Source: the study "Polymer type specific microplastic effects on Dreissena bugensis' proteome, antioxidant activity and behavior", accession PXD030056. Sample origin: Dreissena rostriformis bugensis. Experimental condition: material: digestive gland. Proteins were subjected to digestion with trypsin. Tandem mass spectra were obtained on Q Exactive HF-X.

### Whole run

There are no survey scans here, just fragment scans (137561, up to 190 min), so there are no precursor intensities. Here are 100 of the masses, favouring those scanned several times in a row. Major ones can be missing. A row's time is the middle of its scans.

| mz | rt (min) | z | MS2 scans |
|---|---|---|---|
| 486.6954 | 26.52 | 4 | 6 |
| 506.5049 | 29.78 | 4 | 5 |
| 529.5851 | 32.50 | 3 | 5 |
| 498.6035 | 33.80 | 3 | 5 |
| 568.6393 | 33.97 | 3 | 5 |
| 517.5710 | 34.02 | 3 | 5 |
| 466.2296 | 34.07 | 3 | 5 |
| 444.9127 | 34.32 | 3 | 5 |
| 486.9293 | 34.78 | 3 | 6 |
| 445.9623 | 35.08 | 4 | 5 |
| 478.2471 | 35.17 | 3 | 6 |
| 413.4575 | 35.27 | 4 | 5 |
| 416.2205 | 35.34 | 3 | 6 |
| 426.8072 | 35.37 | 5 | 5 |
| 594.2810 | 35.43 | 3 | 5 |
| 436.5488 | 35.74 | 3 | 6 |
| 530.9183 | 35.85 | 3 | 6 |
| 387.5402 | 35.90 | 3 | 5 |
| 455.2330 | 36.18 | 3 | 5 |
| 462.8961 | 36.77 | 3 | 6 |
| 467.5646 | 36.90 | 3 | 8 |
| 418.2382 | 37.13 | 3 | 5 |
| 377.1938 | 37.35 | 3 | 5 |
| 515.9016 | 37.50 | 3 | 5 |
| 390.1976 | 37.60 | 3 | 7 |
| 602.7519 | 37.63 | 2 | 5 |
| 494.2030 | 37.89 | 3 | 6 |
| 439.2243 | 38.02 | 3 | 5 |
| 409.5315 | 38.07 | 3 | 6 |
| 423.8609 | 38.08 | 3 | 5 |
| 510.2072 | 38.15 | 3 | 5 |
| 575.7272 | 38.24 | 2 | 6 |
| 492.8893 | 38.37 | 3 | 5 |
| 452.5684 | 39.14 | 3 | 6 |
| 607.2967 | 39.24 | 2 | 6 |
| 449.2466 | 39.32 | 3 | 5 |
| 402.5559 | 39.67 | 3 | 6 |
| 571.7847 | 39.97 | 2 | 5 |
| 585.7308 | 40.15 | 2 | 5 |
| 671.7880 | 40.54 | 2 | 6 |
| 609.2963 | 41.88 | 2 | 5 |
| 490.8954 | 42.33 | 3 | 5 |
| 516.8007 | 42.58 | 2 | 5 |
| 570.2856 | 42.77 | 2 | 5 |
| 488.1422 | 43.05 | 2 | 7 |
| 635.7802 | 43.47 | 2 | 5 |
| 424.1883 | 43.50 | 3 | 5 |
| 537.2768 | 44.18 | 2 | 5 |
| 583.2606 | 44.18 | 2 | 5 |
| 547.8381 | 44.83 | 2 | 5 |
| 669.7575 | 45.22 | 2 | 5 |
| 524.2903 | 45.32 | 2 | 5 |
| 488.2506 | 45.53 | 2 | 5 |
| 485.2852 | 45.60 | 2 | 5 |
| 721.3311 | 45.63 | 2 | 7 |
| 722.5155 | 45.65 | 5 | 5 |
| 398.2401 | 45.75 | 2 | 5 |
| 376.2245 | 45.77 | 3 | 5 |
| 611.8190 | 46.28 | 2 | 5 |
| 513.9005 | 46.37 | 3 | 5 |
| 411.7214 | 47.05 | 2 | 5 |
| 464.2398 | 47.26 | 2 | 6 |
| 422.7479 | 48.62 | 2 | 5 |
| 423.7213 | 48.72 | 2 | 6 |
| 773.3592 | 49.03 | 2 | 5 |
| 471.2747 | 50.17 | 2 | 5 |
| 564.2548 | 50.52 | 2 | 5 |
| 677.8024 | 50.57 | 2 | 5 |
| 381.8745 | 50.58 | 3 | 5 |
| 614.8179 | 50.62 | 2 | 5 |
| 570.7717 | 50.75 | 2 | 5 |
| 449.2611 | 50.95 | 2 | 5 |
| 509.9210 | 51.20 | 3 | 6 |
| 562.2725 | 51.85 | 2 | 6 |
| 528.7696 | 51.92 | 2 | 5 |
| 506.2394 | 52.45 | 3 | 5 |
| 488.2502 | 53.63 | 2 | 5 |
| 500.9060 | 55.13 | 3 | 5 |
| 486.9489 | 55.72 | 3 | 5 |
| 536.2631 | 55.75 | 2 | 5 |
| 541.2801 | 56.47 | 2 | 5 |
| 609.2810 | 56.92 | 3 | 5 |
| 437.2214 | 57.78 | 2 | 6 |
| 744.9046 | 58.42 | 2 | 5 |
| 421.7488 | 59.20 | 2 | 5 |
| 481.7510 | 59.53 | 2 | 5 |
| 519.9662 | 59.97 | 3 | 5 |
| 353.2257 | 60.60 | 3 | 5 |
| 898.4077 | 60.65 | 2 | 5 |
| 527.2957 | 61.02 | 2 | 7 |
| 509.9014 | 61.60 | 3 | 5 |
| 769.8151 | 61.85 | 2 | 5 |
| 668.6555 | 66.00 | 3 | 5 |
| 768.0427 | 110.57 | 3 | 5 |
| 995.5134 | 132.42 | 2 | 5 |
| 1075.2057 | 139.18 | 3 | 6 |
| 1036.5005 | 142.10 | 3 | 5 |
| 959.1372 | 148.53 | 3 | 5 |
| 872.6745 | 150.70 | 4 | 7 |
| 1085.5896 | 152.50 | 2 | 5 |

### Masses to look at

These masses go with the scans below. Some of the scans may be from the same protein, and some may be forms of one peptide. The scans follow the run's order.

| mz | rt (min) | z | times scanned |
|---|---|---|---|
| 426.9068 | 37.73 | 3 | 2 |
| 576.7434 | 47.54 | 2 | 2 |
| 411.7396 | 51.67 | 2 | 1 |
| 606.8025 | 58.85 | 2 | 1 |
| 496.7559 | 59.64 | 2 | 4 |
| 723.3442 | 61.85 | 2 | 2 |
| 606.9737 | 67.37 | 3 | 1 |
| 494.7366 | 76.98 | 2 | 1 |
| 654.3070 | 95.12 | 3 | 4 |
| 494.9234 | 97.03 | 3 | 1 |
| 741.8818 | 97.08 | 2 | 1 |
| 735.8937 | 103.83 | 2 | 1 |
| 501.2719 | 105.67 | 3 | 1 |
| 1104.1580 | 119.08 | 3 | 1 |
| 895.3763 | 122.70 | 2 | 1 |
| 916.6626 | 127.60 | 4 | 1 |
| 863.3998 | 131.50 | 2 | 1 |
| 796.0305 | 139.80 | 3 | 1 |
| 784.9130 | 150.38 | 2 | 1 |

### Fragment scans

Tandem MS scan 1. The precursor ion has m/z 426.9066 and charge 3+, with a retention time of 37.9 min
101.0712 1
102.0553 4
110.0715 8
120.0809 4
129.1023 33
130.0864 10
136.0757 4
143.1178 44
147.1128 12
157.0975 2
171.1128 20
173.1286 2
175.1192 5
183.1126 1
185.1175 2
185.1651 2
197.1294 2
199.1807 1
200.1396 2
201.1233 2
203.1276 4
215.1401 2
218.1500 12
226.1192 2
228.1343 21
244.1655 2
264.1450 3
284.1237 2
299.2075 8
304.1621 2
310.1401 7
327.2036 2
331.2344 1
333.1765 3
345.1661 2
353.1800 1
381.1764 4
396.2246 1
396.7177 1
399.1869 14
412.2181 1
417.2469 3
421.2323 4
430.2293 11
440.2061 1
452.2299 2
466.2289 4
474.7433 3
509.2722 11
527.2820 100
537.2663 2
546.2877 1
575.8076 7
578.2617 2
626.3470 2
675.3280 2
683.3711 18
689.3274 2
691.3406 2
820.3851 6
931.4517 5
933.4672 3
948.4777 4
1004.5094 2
Matches:
  KYREEIEIAK 0.90
Fragment assignments: 102.06: imm. E, 129.10: y1-H2O, 130.09: y1-NH3, 136.08: imm. Y, 147.11: y1, 200.14: y2-H2O, 201.12: y2-NH3, 218.15: y2, 331.23: y3, 345.17: b5-NH3++, 421.23: precursor-NH3+++, 466.23: b7-NH3++, 474.74: b7++, 575.81: y9++, 689.33: b5-NH3, 931.45: b7-NH3, 948.48: b7
Another precursor seems to contribute: AVGVPPDAK (2+, m/z 427.24): 171.11: b2, 228.13: b3, 327.20: b4, 333.18: y3, 430.23: y4, 527.28: y5, 626.35: y6, 683.37: y7

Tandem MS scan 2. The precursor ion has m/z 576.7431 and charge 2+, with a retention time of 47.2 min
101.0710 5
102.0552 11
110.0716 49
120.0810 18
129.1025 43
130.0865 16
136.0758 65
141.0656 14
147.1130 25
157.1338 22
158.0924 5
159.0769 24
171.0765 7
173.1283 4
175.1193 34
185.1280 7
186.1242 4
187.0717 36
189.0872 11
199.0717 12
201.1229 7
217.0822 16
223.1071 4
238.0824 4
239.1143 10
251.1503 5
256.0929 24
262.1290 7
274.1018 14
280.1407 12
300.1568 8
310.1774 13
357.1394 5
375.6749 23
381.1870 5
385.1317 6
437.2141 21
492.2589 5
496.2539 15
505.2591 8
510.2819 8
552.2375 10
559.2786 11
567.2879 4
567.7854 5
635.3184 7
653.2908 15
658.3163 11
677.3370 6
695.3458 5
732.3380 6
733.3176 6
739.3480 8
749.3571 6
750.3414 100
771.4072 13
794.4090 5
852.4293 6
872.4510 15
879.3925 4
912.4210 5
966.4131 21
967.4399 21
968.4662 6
Matches:
  GESEPTDFDR 0.99
Fragment assignments: 102.06: imm. E, 120.08: imm. F, 158.09: y1-NH3, 159.08: a2, 175.12: y1, 187.07: b2, 256.09: b3-H2O, 274.10: b3, 375.67: y6++, 385.13: b4-H2O, 437.21: y3, 552.24: y4, 653.29: y5, 732.34: y6-H2O, 733.32: y6-NH3, 750.34: y6, 879.39: y7, 966.41: y8

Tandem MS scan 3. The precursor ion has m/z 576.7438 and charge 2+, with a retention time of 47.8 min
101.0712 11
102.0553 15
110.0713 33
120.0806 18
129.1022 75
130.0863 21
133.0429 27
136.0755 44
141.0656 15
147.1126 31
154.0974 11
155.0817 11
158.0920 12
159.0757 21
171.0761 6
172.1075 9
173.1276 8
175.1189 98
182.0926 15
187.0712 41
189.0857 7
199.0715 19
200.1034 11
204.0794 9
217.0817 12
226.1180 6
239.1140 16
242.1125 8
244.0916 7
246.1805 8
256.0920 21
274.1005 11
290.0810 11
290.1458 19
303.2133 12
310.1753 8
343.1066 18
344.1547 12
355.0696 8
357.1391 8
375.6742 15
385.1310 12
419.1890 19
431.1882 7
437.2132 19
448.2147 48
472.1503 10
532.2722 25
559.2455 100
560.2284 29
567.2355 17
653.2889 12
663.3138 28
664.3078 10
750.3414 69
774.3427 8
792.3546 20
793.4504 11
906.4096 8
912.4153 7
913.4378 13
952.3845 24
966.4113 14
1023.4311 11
Same precursor as scan 2. Shared peaks include that scan's b2, b3, y1, y3, y5, y6, y6++ and y8.
Matches:
  GESEPTDFDR 0.99
Fragment assignments: 102.06: imm. E, 120.08: imm. F, 158.09: y1-NH3, 159.08: a2, 175.12: y1, 187.07: b2, 256.09: b3-H2O, 274.10: b3, 290.15: y2, 375.67: y6++, 385.13: b4-H2O, 431.19: y7-H2O++, 437.21: y3, 653.29: y5, 750.34: y6, 966.41: y8

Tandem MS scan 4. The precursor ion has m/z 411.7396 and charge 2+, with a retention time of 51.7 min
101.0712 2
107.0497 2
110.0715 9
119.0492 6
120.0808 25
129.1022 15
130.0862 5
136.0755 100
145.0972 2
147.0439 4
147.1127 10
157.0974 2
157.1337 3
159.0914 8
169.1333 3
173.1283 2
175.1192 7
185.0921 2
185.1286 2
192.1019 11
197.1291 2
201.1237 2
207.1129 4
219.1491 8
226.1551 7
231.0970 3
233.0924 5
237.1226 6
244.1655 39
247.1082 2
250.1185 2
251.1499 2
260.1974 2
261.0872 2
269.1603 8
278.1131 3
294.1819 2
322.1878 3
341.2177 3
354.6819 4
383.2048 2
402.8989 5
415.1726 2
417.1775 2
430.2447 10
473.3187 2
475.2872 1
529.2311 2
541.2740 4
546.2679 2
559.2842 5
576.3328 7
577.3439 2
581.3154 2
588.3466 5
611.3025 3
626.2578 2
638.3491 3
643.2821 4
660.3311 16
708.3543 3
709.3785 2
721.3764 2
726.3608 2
Matches:
  LAYSAGLK 0.95
Fragment assignments: 129.10: y1-H2O, 130.09: y1-NH3, 136.08: imm. Y, 147.11: y1, 157.13: a2, 185.13: b2, 260.20: y2, 475.29: y5, 638.35: y6

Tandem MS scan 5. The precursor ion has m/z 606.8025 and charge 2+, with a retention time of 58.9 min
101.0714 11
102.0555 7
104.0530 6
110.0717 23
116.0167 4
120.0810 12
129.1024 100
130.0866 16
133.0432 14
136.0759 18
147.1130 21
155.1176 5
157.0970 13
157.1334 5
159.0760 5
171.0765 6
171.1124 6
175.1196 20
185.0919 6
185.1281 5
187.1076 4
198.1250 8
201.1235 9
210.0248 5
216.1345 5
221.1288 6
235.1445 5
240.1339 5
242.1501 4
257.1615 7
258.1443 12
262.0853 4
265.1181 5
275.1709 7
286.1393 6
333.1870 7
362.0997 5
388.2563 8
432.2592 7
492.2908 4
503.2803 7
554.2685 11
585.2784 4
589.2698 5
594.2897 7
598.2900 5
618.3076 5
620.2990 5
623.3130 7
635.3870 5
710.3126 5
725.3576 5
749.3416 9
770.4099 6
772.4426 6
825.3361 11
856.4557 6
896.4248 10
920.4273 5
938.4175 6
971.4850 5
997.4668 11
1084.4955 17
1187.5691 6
Matches: unidentified

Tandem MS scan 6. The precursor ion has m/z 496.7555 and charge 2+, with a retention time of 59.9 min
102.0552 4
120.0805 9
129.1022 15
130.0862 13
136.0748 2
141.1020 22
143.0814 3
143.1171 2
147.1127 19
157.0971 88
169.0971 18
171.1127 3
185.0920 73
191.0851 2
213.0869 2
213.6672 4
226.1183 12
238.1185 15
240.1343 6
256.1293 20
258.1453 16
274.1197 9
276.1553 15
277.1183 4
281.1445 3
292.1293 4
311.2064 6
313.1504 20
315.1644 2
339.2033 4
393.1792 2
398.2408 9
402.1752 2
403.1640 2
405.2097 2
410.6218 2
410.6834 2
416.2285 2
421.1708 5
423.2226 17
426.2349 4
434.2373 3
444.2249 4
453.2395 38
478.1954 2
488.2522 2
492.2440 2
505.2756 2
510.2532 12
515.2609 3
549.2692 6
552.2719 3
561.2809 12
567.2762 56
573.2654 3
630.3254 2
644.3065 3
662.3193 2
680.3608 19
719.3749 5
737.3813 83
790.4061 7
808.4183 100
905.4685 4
Matches:
  SPAGIGSFEK 0.99
Fragment assignments: 102.06: imm. E, 120.08: imm. F, 129.10: y1-H2O, 130.09: y1-NH3, 141.10: int. PA-CO, 143.12: int. GI-CO, 147.11: y1, 157.10: a2, 169.10: int. PA, 171.11: int. GI, 185.09: b2, 226.12: int. PAG, 238.12: b3-H2O, 256.13: b3, 258.15: y2-H2O, 274.12: int. GSF-H2O, 276.16: y2, 277.12: int. FE, 292.13: int. GSF, 313.15: b4, 315.16: int. GIGS, 339.20: int. PAGI, 398.24: a5, 405.21: y3-H2O, 421.17: int. GSFE, 423.22: y3, 426.23: b5, 453.24: y9++, 492.24: y4-H2O, 510.25: y4, 549.27: y5-H2O, 552.27: b7-H2O, 567.28: y5, 680.36: y6, 719.37: y7-H2O, 737.38: y7, 790.41: y8-H2O, 808.42: y8, 905.47: y9

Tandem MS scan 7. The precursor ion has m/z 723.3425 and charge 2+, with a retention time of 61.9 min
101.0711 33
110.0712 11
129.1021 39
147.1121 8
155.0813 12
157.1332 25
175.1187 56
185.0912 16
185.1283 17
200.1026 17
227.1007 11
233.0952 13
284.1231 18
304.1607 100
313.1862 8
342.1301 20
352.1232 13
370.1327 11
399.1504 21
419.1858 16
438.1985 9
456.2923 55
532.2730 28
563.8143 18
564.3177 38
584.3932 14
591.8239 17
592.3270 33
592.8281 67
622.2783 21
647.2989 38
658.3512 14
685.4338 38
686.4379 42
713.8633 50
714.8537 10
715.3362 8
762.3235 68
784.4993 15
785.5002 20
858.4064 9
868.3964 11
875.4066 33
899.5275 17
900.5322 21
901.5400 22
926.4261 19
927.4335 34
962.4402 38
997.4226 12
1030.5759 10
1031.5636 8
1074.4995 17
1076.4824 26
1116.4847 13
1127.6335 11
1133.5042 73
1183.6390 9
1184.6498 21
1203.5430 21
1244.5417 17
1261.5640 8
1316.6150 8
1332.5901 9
Matches:
  IAQGNSIDDIDER 0.90
Fragment assignments: 101.07: imm. Q, 157.13: a2, 175.12: y1, 185.13: b2, 304.16: y2, 313.19: b3, 419.19: y3, 532.27: y4, 622.28: y11-H2O++, 647.30: y5, 762.32: y6, 875.41: y7, 962.44: y8, 1076.48: y9, 1116.48: y10-NH3, 1133.50: y10, 1244.54: y11-NH3, 1261.56: y11, 1332.59: y12

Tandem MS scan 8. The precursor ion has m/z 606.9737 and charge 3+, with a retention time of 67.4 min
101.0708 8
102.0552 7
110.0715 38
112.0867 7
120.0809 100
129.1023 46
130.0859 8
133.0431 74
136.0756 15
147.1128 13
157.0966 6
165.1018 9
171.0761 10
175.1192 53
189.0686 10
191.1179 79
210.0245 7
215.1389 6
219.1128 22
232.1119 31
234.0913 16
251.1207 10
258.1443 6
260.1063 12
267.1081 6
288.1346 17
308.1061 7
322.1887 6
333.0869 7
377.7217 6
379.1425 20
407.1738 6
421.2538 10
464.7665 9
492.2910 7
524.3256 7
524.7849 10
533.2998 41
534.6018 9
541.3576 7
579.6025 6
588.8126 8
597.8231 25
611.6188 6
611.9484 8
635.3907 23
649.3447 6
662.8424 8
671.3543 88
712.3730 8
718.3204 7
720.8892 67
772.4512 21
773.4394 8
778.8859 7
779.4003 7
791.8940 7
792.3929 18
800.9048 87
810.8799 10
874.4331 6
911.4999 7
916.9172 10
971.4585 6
Matches:
  AFC[Carbamidomethyl]VFEHNTGTPLR[Methyl]R 0.35
Fragment assignments: 102.06: imm. E, 110.07: imm. H, 112.09: imm. R-NH3, 120.08: imm. F, 133.04: imm. C(cam), 175.12: y1, 191.12: a2, 219.11: b2, 232.11: int. C[Carbamidomethyl]V-CO, 260.11: int. C[Carbamidomethyl]V, 267.11: int. EH, 308.11: int. FC[Carbamidomethyl], 379.14: b3, 407.17: int. FC[Carbamidomethyl]V, 464.77: y8++, 524.78: y9-NH3++, 533.30: y9++, 588.81: y10-H2O++, 597.82: y10++, 662.84: y11-NH3++, 671.35: y11++, 712.37: y12-NH3++, 720.89: y12++, 791.89: y13-H2O++, 792.39: y13-NH3++, 800.90: y13++, 874.43: y14++, 911.50: y8-NH3

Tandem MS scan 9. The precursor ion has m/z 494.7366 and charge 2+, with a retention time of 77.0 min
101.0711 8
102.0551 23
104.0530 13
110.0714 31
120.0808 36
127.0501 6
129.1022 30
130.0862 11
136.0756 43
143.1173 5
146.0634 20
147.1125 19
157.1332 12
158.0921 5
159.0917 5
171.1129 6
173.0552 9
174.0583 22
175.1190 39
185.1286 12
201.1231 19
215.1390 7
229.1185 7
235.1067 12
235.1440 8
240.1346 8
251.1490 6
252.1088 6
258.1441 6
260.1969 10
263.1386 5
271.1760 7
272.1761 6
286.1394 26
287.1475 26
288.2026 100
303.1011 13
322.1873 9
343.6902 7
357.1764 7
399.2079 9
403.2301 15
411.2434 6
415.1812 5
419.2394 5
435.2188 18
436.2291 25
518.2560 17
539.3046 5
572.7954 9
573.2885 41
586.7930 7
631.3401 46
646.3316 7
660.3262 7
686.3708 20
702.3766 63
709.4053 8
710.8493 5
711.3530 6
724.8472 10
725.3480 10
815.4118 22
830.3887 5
Matches:
  [Acetyl]-MELHNFR 0.99
Fragment assignments: 102.06: imm. E, 104.05: imm. M, 110.07: imm. H, 120.08: imm. F, 146.06: a1, 158.09: y1-NH3, 174.06: b1, 175.12: y1, 287.15: y4++, 303.10: b2, 322.19: y2, 343.69: y5++, 399.21: y6-H2O++, 436.23: y3, 573.29: y4, 686.37: y5, 815.41: y6

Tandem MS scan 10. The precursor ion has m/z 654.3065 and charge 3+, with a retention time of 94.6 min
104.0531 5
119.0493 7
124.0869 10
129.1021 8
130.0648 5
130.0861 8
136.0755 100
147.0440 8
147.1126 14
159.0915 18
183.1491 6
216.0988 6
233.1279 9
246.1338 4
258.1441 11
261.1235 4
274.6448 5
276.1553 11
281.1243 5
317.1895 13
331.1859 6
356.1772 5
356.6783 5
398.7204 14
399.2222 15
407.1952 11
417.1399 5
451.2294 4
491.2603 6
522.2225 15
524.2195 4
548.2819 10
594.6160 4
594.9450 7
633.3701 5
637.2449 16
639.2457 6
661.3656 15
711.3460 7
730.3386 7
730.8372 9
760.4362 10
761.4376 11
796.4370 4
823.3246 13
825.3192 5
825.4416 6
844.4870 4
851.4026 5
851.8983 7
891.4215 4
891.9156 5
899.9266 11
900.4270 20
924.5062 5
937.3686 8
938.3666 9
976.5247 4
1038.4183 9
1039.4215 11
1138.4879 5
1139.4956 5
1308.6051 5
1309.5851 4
Matches: unidentified

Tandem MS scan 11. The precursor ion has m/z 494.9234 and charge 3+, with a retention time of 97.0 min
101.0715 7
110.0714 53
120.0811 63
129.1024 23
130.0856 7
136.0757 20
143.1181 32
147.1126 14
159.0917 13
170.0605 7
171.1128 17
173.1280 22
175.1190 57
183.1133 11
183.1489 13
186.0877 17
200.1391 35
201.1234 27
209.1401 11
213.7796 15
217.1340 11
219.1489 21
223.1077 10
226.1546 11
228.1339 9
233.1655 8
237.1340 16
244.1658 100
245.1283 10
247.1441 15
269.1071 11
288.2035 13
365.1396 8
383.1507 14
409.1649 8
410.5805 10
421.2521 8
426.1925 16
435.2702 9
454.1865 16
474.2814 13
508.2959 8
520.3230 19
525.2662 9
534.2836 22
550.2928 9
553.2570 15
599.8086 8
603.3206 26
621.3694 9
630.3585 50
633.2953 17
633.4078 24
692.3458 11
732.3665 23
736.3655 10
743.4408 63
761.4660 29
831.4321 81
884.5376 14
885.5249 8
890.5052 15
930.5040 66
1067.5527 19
Matches:
  VANMHVVEEWLR 0.99
Fragment assignments: 110.07: imm. H, 143.12: a2, 159.09: imm. W, 171.11: b2, 175.12: y1, 288.20: y2, 383.15: int. NMH, 454.19: int. ANMH, 474.28: y3, 534.28: y8++, 553.26: b5, 599.81: y9++, 603.32: y4, 692.35: y11++, 732.37: y5, 831.43: y6, 930.50: y7, 1067.55: y8

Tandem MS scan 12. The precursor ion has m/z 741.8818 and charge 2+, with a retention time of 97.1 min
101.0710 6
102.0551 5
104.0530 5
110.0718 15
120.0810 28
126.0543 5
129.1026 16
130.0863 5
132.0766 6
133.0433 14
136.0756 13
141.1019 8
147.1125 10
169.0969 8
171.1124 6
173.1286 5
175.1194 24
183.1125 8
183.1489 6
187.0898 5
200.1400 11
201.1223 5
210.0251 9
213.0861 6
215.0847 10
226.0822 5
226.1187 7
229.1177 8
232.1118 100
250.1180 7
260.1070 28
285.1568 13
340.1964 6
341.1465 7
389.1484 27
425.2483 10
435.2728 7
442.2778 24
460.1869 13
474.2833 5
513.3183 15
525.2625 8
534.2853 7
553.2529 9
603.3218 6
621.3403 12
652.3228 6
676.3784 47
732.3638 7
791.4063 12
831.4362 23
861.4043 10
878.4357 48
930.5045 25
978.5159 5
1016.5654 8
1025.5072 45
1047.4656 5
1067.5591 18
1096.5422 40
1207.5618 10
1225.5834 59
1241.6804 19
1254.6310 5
Same neutral mass as scan 11, in a different charge state and at about the same time. Shared peaks include scan 11's y1, y3, y4, y5, y6, y7, y8 and y8++.
Matches:
  VANMHVVEEWLR 0.99
Fragment assignments: 102.06: imm. E, 104.05: imm. M, 110.07: imm. H, 171.11: b2, 175.12: y1, 285.16: b3, 474.28: y3, 525.26: a5, 534.29: y8++, 553.25: b5, 603.32: y4, 652.32: b6, 732.36: y5, 831.44: y6, 930.50: y7, 1067.56: y8

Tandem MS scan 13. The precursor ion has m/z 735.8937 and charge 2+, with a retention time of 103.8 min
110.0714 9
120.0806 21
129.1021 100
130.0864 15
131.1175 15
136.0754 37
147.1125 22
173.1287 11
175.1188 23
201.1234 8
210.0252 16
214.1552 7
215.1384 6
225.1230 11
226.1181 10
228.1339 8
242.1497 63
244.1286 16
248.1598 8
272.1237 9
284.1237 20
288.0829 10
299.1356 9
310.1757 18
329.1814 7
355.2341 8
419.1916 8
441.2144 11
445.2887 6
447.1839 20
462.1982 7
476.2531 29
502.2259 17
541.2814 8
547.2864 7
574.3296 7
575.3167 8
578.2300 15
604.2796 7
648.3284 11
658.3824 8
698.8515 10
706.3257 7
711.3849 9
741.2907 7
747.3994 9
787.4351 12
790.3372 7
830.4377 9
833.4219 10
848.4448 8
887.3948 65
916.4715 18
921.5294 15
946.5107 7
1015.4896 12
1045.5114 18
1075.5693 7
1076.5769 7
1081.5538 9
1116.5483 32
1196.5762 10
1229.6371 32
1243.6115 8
Matches:
  LQLAEEELEQLR 0.99
Fragment assignments: 175.12: y1, 214.16: a2, 225.12: b2-NH3, 242.15: b2, 355.23: b3, 658.38: y5, 787.44: y6, 916.47: y7, 1045.51: y8, 1116.55: y9, 1229.64: y10

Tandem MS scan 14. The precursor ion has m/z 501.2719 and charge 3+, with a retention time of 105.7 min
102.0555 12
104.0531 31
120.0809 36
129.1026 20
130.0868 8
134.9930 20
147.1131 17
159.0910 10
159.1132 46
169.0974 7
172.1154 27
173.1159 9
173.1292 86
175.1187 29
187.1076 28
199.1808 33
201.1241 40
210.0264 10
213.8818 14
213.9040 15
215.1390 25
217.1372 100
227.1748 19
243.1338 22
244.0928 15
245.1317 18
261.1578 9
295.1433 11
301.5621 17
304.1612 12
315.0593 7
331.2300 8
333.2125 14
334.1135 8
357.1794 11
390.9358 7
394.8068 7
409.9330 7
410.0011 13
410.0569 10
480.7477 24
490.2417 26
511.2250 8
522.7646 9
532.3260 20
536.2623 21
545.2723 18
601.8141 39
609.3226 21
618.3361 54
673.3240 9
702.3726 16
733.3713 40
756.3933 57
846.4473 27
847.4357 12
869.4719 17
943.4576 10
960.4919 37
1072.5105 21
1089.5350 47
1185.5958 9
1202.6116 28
Matches: none found

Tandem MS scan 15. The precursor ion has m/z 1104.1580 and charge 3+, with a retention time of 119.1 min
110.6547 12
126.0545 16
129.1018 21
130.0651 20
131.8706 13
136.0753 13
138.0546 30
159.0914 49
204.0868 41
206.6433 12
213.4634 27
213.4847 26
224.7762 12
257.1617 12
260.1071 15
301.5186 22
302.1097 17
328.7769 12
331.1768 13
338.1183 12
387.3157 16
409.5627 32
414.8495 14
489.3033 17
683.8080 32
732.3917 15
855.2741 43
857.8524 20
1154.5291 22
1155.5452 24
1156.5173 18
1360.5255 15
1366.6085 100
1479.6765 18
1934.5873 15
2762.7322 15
Matches:
  WDDEDSLNRNDWQGVLPDGSYDQDTLQK isolated at M+1 0.90
Fragment assignments: 129.10: y1-H2O, 136.08: imm. Y, 159.09: imm. W, 257.16: y2-H2O, 302.11: b2, 489.30: y4, 683.81: y12++, 732.39: y6, 857.85: b14-NH3++, 1154.53: y10, 1360.53: b11, 1366.61: y12, 1479.68: y13

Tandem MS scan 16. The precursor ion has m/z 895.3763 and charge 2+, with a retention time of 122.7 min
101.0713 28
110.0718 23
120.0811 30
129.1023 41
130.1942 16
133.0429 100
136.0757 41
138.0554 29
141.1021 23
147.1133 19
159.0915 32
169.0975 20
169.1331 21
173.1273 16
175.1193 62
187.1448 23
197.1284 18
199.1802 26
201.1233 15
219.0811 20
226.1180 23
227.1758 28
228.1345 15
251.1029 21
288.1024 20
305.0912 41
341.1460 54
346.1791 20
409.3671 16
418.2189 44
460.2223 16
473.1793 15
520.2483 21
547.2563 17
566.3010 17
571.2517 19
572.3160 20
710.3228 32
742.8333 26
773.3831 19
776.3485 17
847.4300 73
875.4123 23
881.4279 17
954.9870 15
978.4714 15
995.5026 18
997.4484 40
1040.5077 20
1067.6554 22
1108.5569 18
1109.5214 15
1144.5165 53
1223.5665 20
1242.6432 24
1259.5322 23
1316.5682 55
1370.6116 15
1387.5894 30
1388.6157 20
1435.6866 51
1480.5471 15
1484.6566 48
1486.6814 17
Matches:
  SGC[Carbamidomethyl]PAGDFTWYEGWR isolated at M+1 0.99
Fragment assignments: 120.08: imm. F, 133.04: imm. C(cam), 136.08: imm. Y, 159.09: imm. W, 175.12: y1, 226.12: int. PAG, 305.09: b3, 341.15: int. PAGD, 418.22: y3, 473.18: b5, 547.26: y4, 710.32: y5, 742.83: y12++, 997.45: y7, 1144.52: y8, 1259.53: y9, 1316.57: y10, 1387.59: y11, 1484.66: y12

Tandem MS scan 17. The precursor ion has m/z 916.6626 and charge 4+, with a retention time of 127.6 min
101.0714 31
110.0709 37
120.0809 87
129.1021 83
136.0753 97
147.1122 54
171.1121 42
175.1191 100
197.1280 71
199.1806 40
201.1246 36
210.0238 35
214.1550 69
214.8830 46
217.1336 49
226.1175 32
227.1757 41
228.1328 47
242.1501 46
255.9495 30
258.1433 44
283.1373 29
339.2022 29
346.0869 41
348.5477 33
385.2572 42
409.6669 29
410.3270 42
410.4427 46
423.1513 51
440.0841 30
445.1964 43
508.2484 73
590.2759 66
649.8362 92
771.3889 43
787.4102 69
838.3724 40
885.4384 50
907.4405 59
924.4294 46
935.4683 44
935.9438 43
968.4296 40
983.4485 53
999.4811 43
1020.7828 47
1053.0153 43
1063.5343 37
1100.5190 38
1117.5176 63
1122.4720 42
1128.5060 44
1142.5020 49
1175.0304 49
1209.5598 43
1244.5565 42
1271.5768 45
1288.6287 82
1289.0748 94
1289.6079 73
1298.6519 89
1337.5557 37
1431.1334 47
Matches:
  QIDDDESGNIDLDESKEFFKEELQ[Deamidated]NTDGFER 0.65
  QIDDDESGNIDLDESKEFFKEELQNTDGFER isolated at M+1 0.15
Fragment assignments under the best match: 101.07: a1, 120.08: imm. F, 175.12: y1, 214.16: a2, 226.12: y3++, 242.15: b2, 346.09: int. DDD, 445.20: int. LDES, 508.25: y4, 838.37: y7, 983.45: y25+++, 1053.02: y17++, 1117.52: y18++, 1175.03: y19++, 1209.56: y10, 1289.07: y21++, 1431.13: y24++

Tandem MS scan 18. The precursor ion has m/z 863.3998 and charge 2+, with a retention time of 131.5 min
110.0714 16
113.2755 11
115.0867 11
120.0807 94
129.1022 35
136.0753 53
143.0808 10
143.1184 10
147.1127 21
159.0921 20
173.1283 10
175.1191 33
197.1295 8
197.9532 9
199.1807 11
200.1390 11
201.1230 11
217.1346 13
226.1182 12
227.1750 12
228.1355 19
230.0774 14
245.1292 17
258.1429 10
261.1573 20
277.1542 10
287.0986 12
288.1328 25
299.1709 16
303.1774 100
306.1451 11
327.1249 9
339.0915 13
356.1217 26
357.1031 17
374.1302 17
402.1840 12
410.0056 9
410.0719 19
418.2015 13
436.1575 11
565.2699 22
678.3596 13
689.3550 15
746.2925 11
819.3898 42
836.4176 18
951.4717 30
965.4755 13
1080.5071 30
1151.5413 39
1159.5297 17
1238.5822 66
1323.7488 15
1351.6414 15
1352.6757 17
Matches:
  DNGSLSAESWLFDQR isolated at M+1 0.99
Fragment assignments: 120.08: imm. F, 159.09: imm. W, 173.13: int. SL-CO, 175.12: y1, 201.12: int. SL, 230.08: b2, 258.14: int. GSL, 261.16: int. LF, 287.10: b3, 303.18: y2, 356.12: b4-H2O, 357.10: b4-NH3, 374.13: b4, 418.20: y3, 565.27: y4, 678.36: y5, 951.47: y7, 1080.51: y8, 1151.54: y9, 1238.58: y10, 1351.64: y11

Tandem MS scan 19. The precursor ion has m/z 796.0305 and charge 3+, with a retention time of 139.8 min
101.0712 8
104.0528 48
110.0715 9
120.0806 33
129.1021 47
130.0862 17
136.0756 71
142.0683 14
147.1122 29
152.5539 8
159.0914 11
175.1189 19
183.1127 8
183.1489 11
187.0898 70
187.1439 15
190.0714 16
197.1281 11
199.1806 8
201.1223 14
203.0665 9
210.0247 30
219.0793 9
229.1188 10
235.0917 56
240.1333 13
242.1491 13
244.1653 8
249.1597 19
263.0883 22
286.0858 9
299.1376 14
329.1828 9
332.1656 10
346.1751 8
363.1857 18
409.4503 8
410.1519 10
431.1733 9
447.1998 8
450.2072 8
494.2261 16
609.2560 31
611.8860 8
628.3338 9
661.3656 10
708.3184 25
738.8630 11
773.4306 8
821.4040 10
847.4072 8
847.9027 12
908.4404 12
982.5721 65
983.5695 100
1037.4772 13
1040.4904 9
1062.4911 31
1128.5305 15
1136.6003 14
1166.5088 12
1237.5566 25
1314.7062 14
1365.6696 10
Matches:
  MMSDLDSLQKAEESLVDMSEK 0.99
Fragment assignments: 101.07: imm. Q, 104.05: imm. M, 129.10: y1-H2O, 130.09: y1-NH3, 147.11: y1, 235.09: a2, 263.09: b2, 329.18: int. SLQ, 363.19: y3, 431.17: int. SDLD, 494.23: y4, 609.26: y5, 708.32: y6, 821.40: y7, 847.41: y15++, 847.90: y15++ isotope, 908.44: y8, 1037.48: y9, 1062.49: y19++, 1166.51: y10, 1237.56: y11, 1365.67: y12

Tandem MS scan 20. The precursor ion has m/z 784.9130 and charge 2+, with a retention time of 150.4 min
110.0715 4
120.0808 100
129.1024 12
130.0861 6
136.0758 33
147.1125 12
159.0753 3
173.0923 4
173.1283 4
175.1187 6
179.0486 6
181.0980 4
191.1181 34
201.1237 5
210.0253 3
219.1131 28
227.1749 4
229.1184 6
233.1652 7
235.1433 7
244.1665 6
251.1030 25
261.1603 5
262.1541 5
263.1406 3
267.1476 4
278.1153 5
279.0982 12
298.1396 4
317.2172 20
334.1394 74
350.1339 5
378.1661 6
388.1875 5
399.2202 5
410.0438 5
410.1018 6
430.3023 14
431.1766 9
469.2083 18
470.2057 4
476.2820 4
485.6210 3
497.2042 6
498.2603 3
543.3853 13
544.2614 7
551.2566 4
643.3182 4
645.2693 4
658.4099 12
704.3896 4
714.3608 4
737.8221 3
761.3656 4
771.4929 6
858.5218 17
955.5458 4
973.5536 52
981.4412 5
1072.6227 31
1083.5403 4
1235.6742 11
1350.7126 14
Matches:
  FADYVDSIDLLGLK 0.99
Fragment assignments: 120.08: imm. F, 129.10: y1-H2O, 130.09: y1-NH3, 136.08: imm. Y, 147.11: y1, 173.13: int. SI-CO, 191.12: a2, 201.12: int. SI, 219.11: b2, 227.17: int. LL, 229.12: int. ID, 235.14: int. YV-CO, 251.10: int. DY-CO, 263.14: int. YV, 279.10: int. DY, 317.22: y3, 334.14: b3, 350.13: int. ADY, 378.17: int. DYV, 399.22: int. DLLG, 430.30: y4, 431.18: int. DSID, 469.21: a4, 497.20: b4, 543.39: y5, 658.41: y6, 771.49: y7, 858.52: y8, 955.55: y9-H2O, 973.55: y9, 1072.62: y10, 1235.67: y11, 1350.71: y12

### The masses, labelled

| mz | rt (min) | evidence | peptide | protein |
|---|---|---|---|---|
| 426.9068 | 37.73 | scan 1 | KYREEIEIAK | SAM domain-containing protein (A0A9D4IQV0) |
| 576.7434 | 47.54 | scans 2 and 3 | GESEPTDFDR | MACPF domain-containing protein (A0A9D3YNB1) |
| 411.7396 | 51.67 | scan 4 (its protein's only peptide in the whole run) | LAYSAGLK | BACK domain-containing protein (A0A9D4F1Y0) (rests on one peptide) |
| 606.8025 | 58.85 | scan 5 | unknown | - |
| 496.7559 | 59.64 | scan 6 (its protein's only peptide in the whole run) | SPAGIGSFEK | Small ribosomal subunit protein eS19 (A0A9D3YP01) (rests on one peptide) |
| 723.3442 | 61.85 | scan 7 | IAQGNSIDDIDER | SAM domain-containing protein (A0A9D4IQV0) |
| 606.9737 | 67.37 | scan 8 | AFC[Carbamidomethyl]VFEHNTGTPLR[Methyl]R (only a guess) | Amine oxidase (A0A9D4K9W4), if the peptide is right |
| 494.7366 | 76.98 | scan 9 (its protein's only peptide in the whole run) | [Acetyl]-MELHNFR | Protein farnesyltransferase subunit beta (A0A9D4JMT9) (rests on one peptide) |
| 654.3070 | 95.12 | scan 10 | unknown | - |
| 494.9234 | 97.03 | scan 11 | VANMHVVEEWLR | MACPF domain-containing protein (A0A9D3YNB1) |
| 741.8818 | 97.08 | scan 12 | VANMHVVEEWLR | MACPF domain-containing protein (A0A9D3YNB1) |
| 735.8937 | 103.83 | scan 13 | LQLAEEELEQLR | SAM domain-containing protein (A0A9D4IQV0) |
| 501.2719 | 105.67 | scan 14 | unknown | - |
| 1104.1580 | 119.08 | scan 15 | WDDEDSLNRNDWQGVLPDGSYDQDTLQK isolated at M+1 | MACPF domain-containing protein (A0A9D3YNB1) |
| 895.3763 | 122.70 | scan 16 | SGC[Carbamidomethyl]PAGDFTWYEGWR isolated at M+1 | MACPF domain-containing protein (A0A9D3YNB1) |
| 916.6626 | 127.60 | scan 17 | QIDDDESGNIDLDESKEFFKEELQ[Deamidated]NTDGFER (uncertain) | SAM domain-containing protein (A0A9D4IQV0), if the peptide is right |
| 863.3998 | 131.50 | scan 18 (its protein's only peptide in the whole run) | DNGSLSAESWLFDQR isolated at M+1 | Protein farnesyltransferase subunit beta (A0A9D4JMT9) (rests on one peptide) |
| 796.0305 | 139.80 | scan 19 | MMSDLDSLQKAEESLVDMSEK | SAM domain-containing protein (A0A9D4IQV0) |
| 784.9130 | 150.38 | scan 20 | FADYVDSIDLLGLK | Amine oxidase (A0A9D4K9W4) |

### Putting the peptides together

- Scans 1, 7, 13 and 19: 4 peptides of SAM domain-containing protein (DPMN_159617, A0A9D4IQV0, Dreissena polymorpha). These scans cover residues 235-255, 276-285, 306-317 and 388-400 of its 552 residues. Scan 17 may belong here too.
- Scans 2, 3, 11, 12, 15 and 16: 4 peptides of MACPF domain-containing protein (DPMN_076564, A0A9D3YNB1, Dreissena polymorpha). These scans cover residues 357-371, 407-416, 442-469 and 503-514 of its 559 residues.
- Scans 9 and 18: 2 peptides of Protein farnesyltransferase subunit beta (DPMN_141669, A0A9D4JMT9, Dreissena polymorpha). These scans cover residues 1-7 and 307-321 of its 415 residues.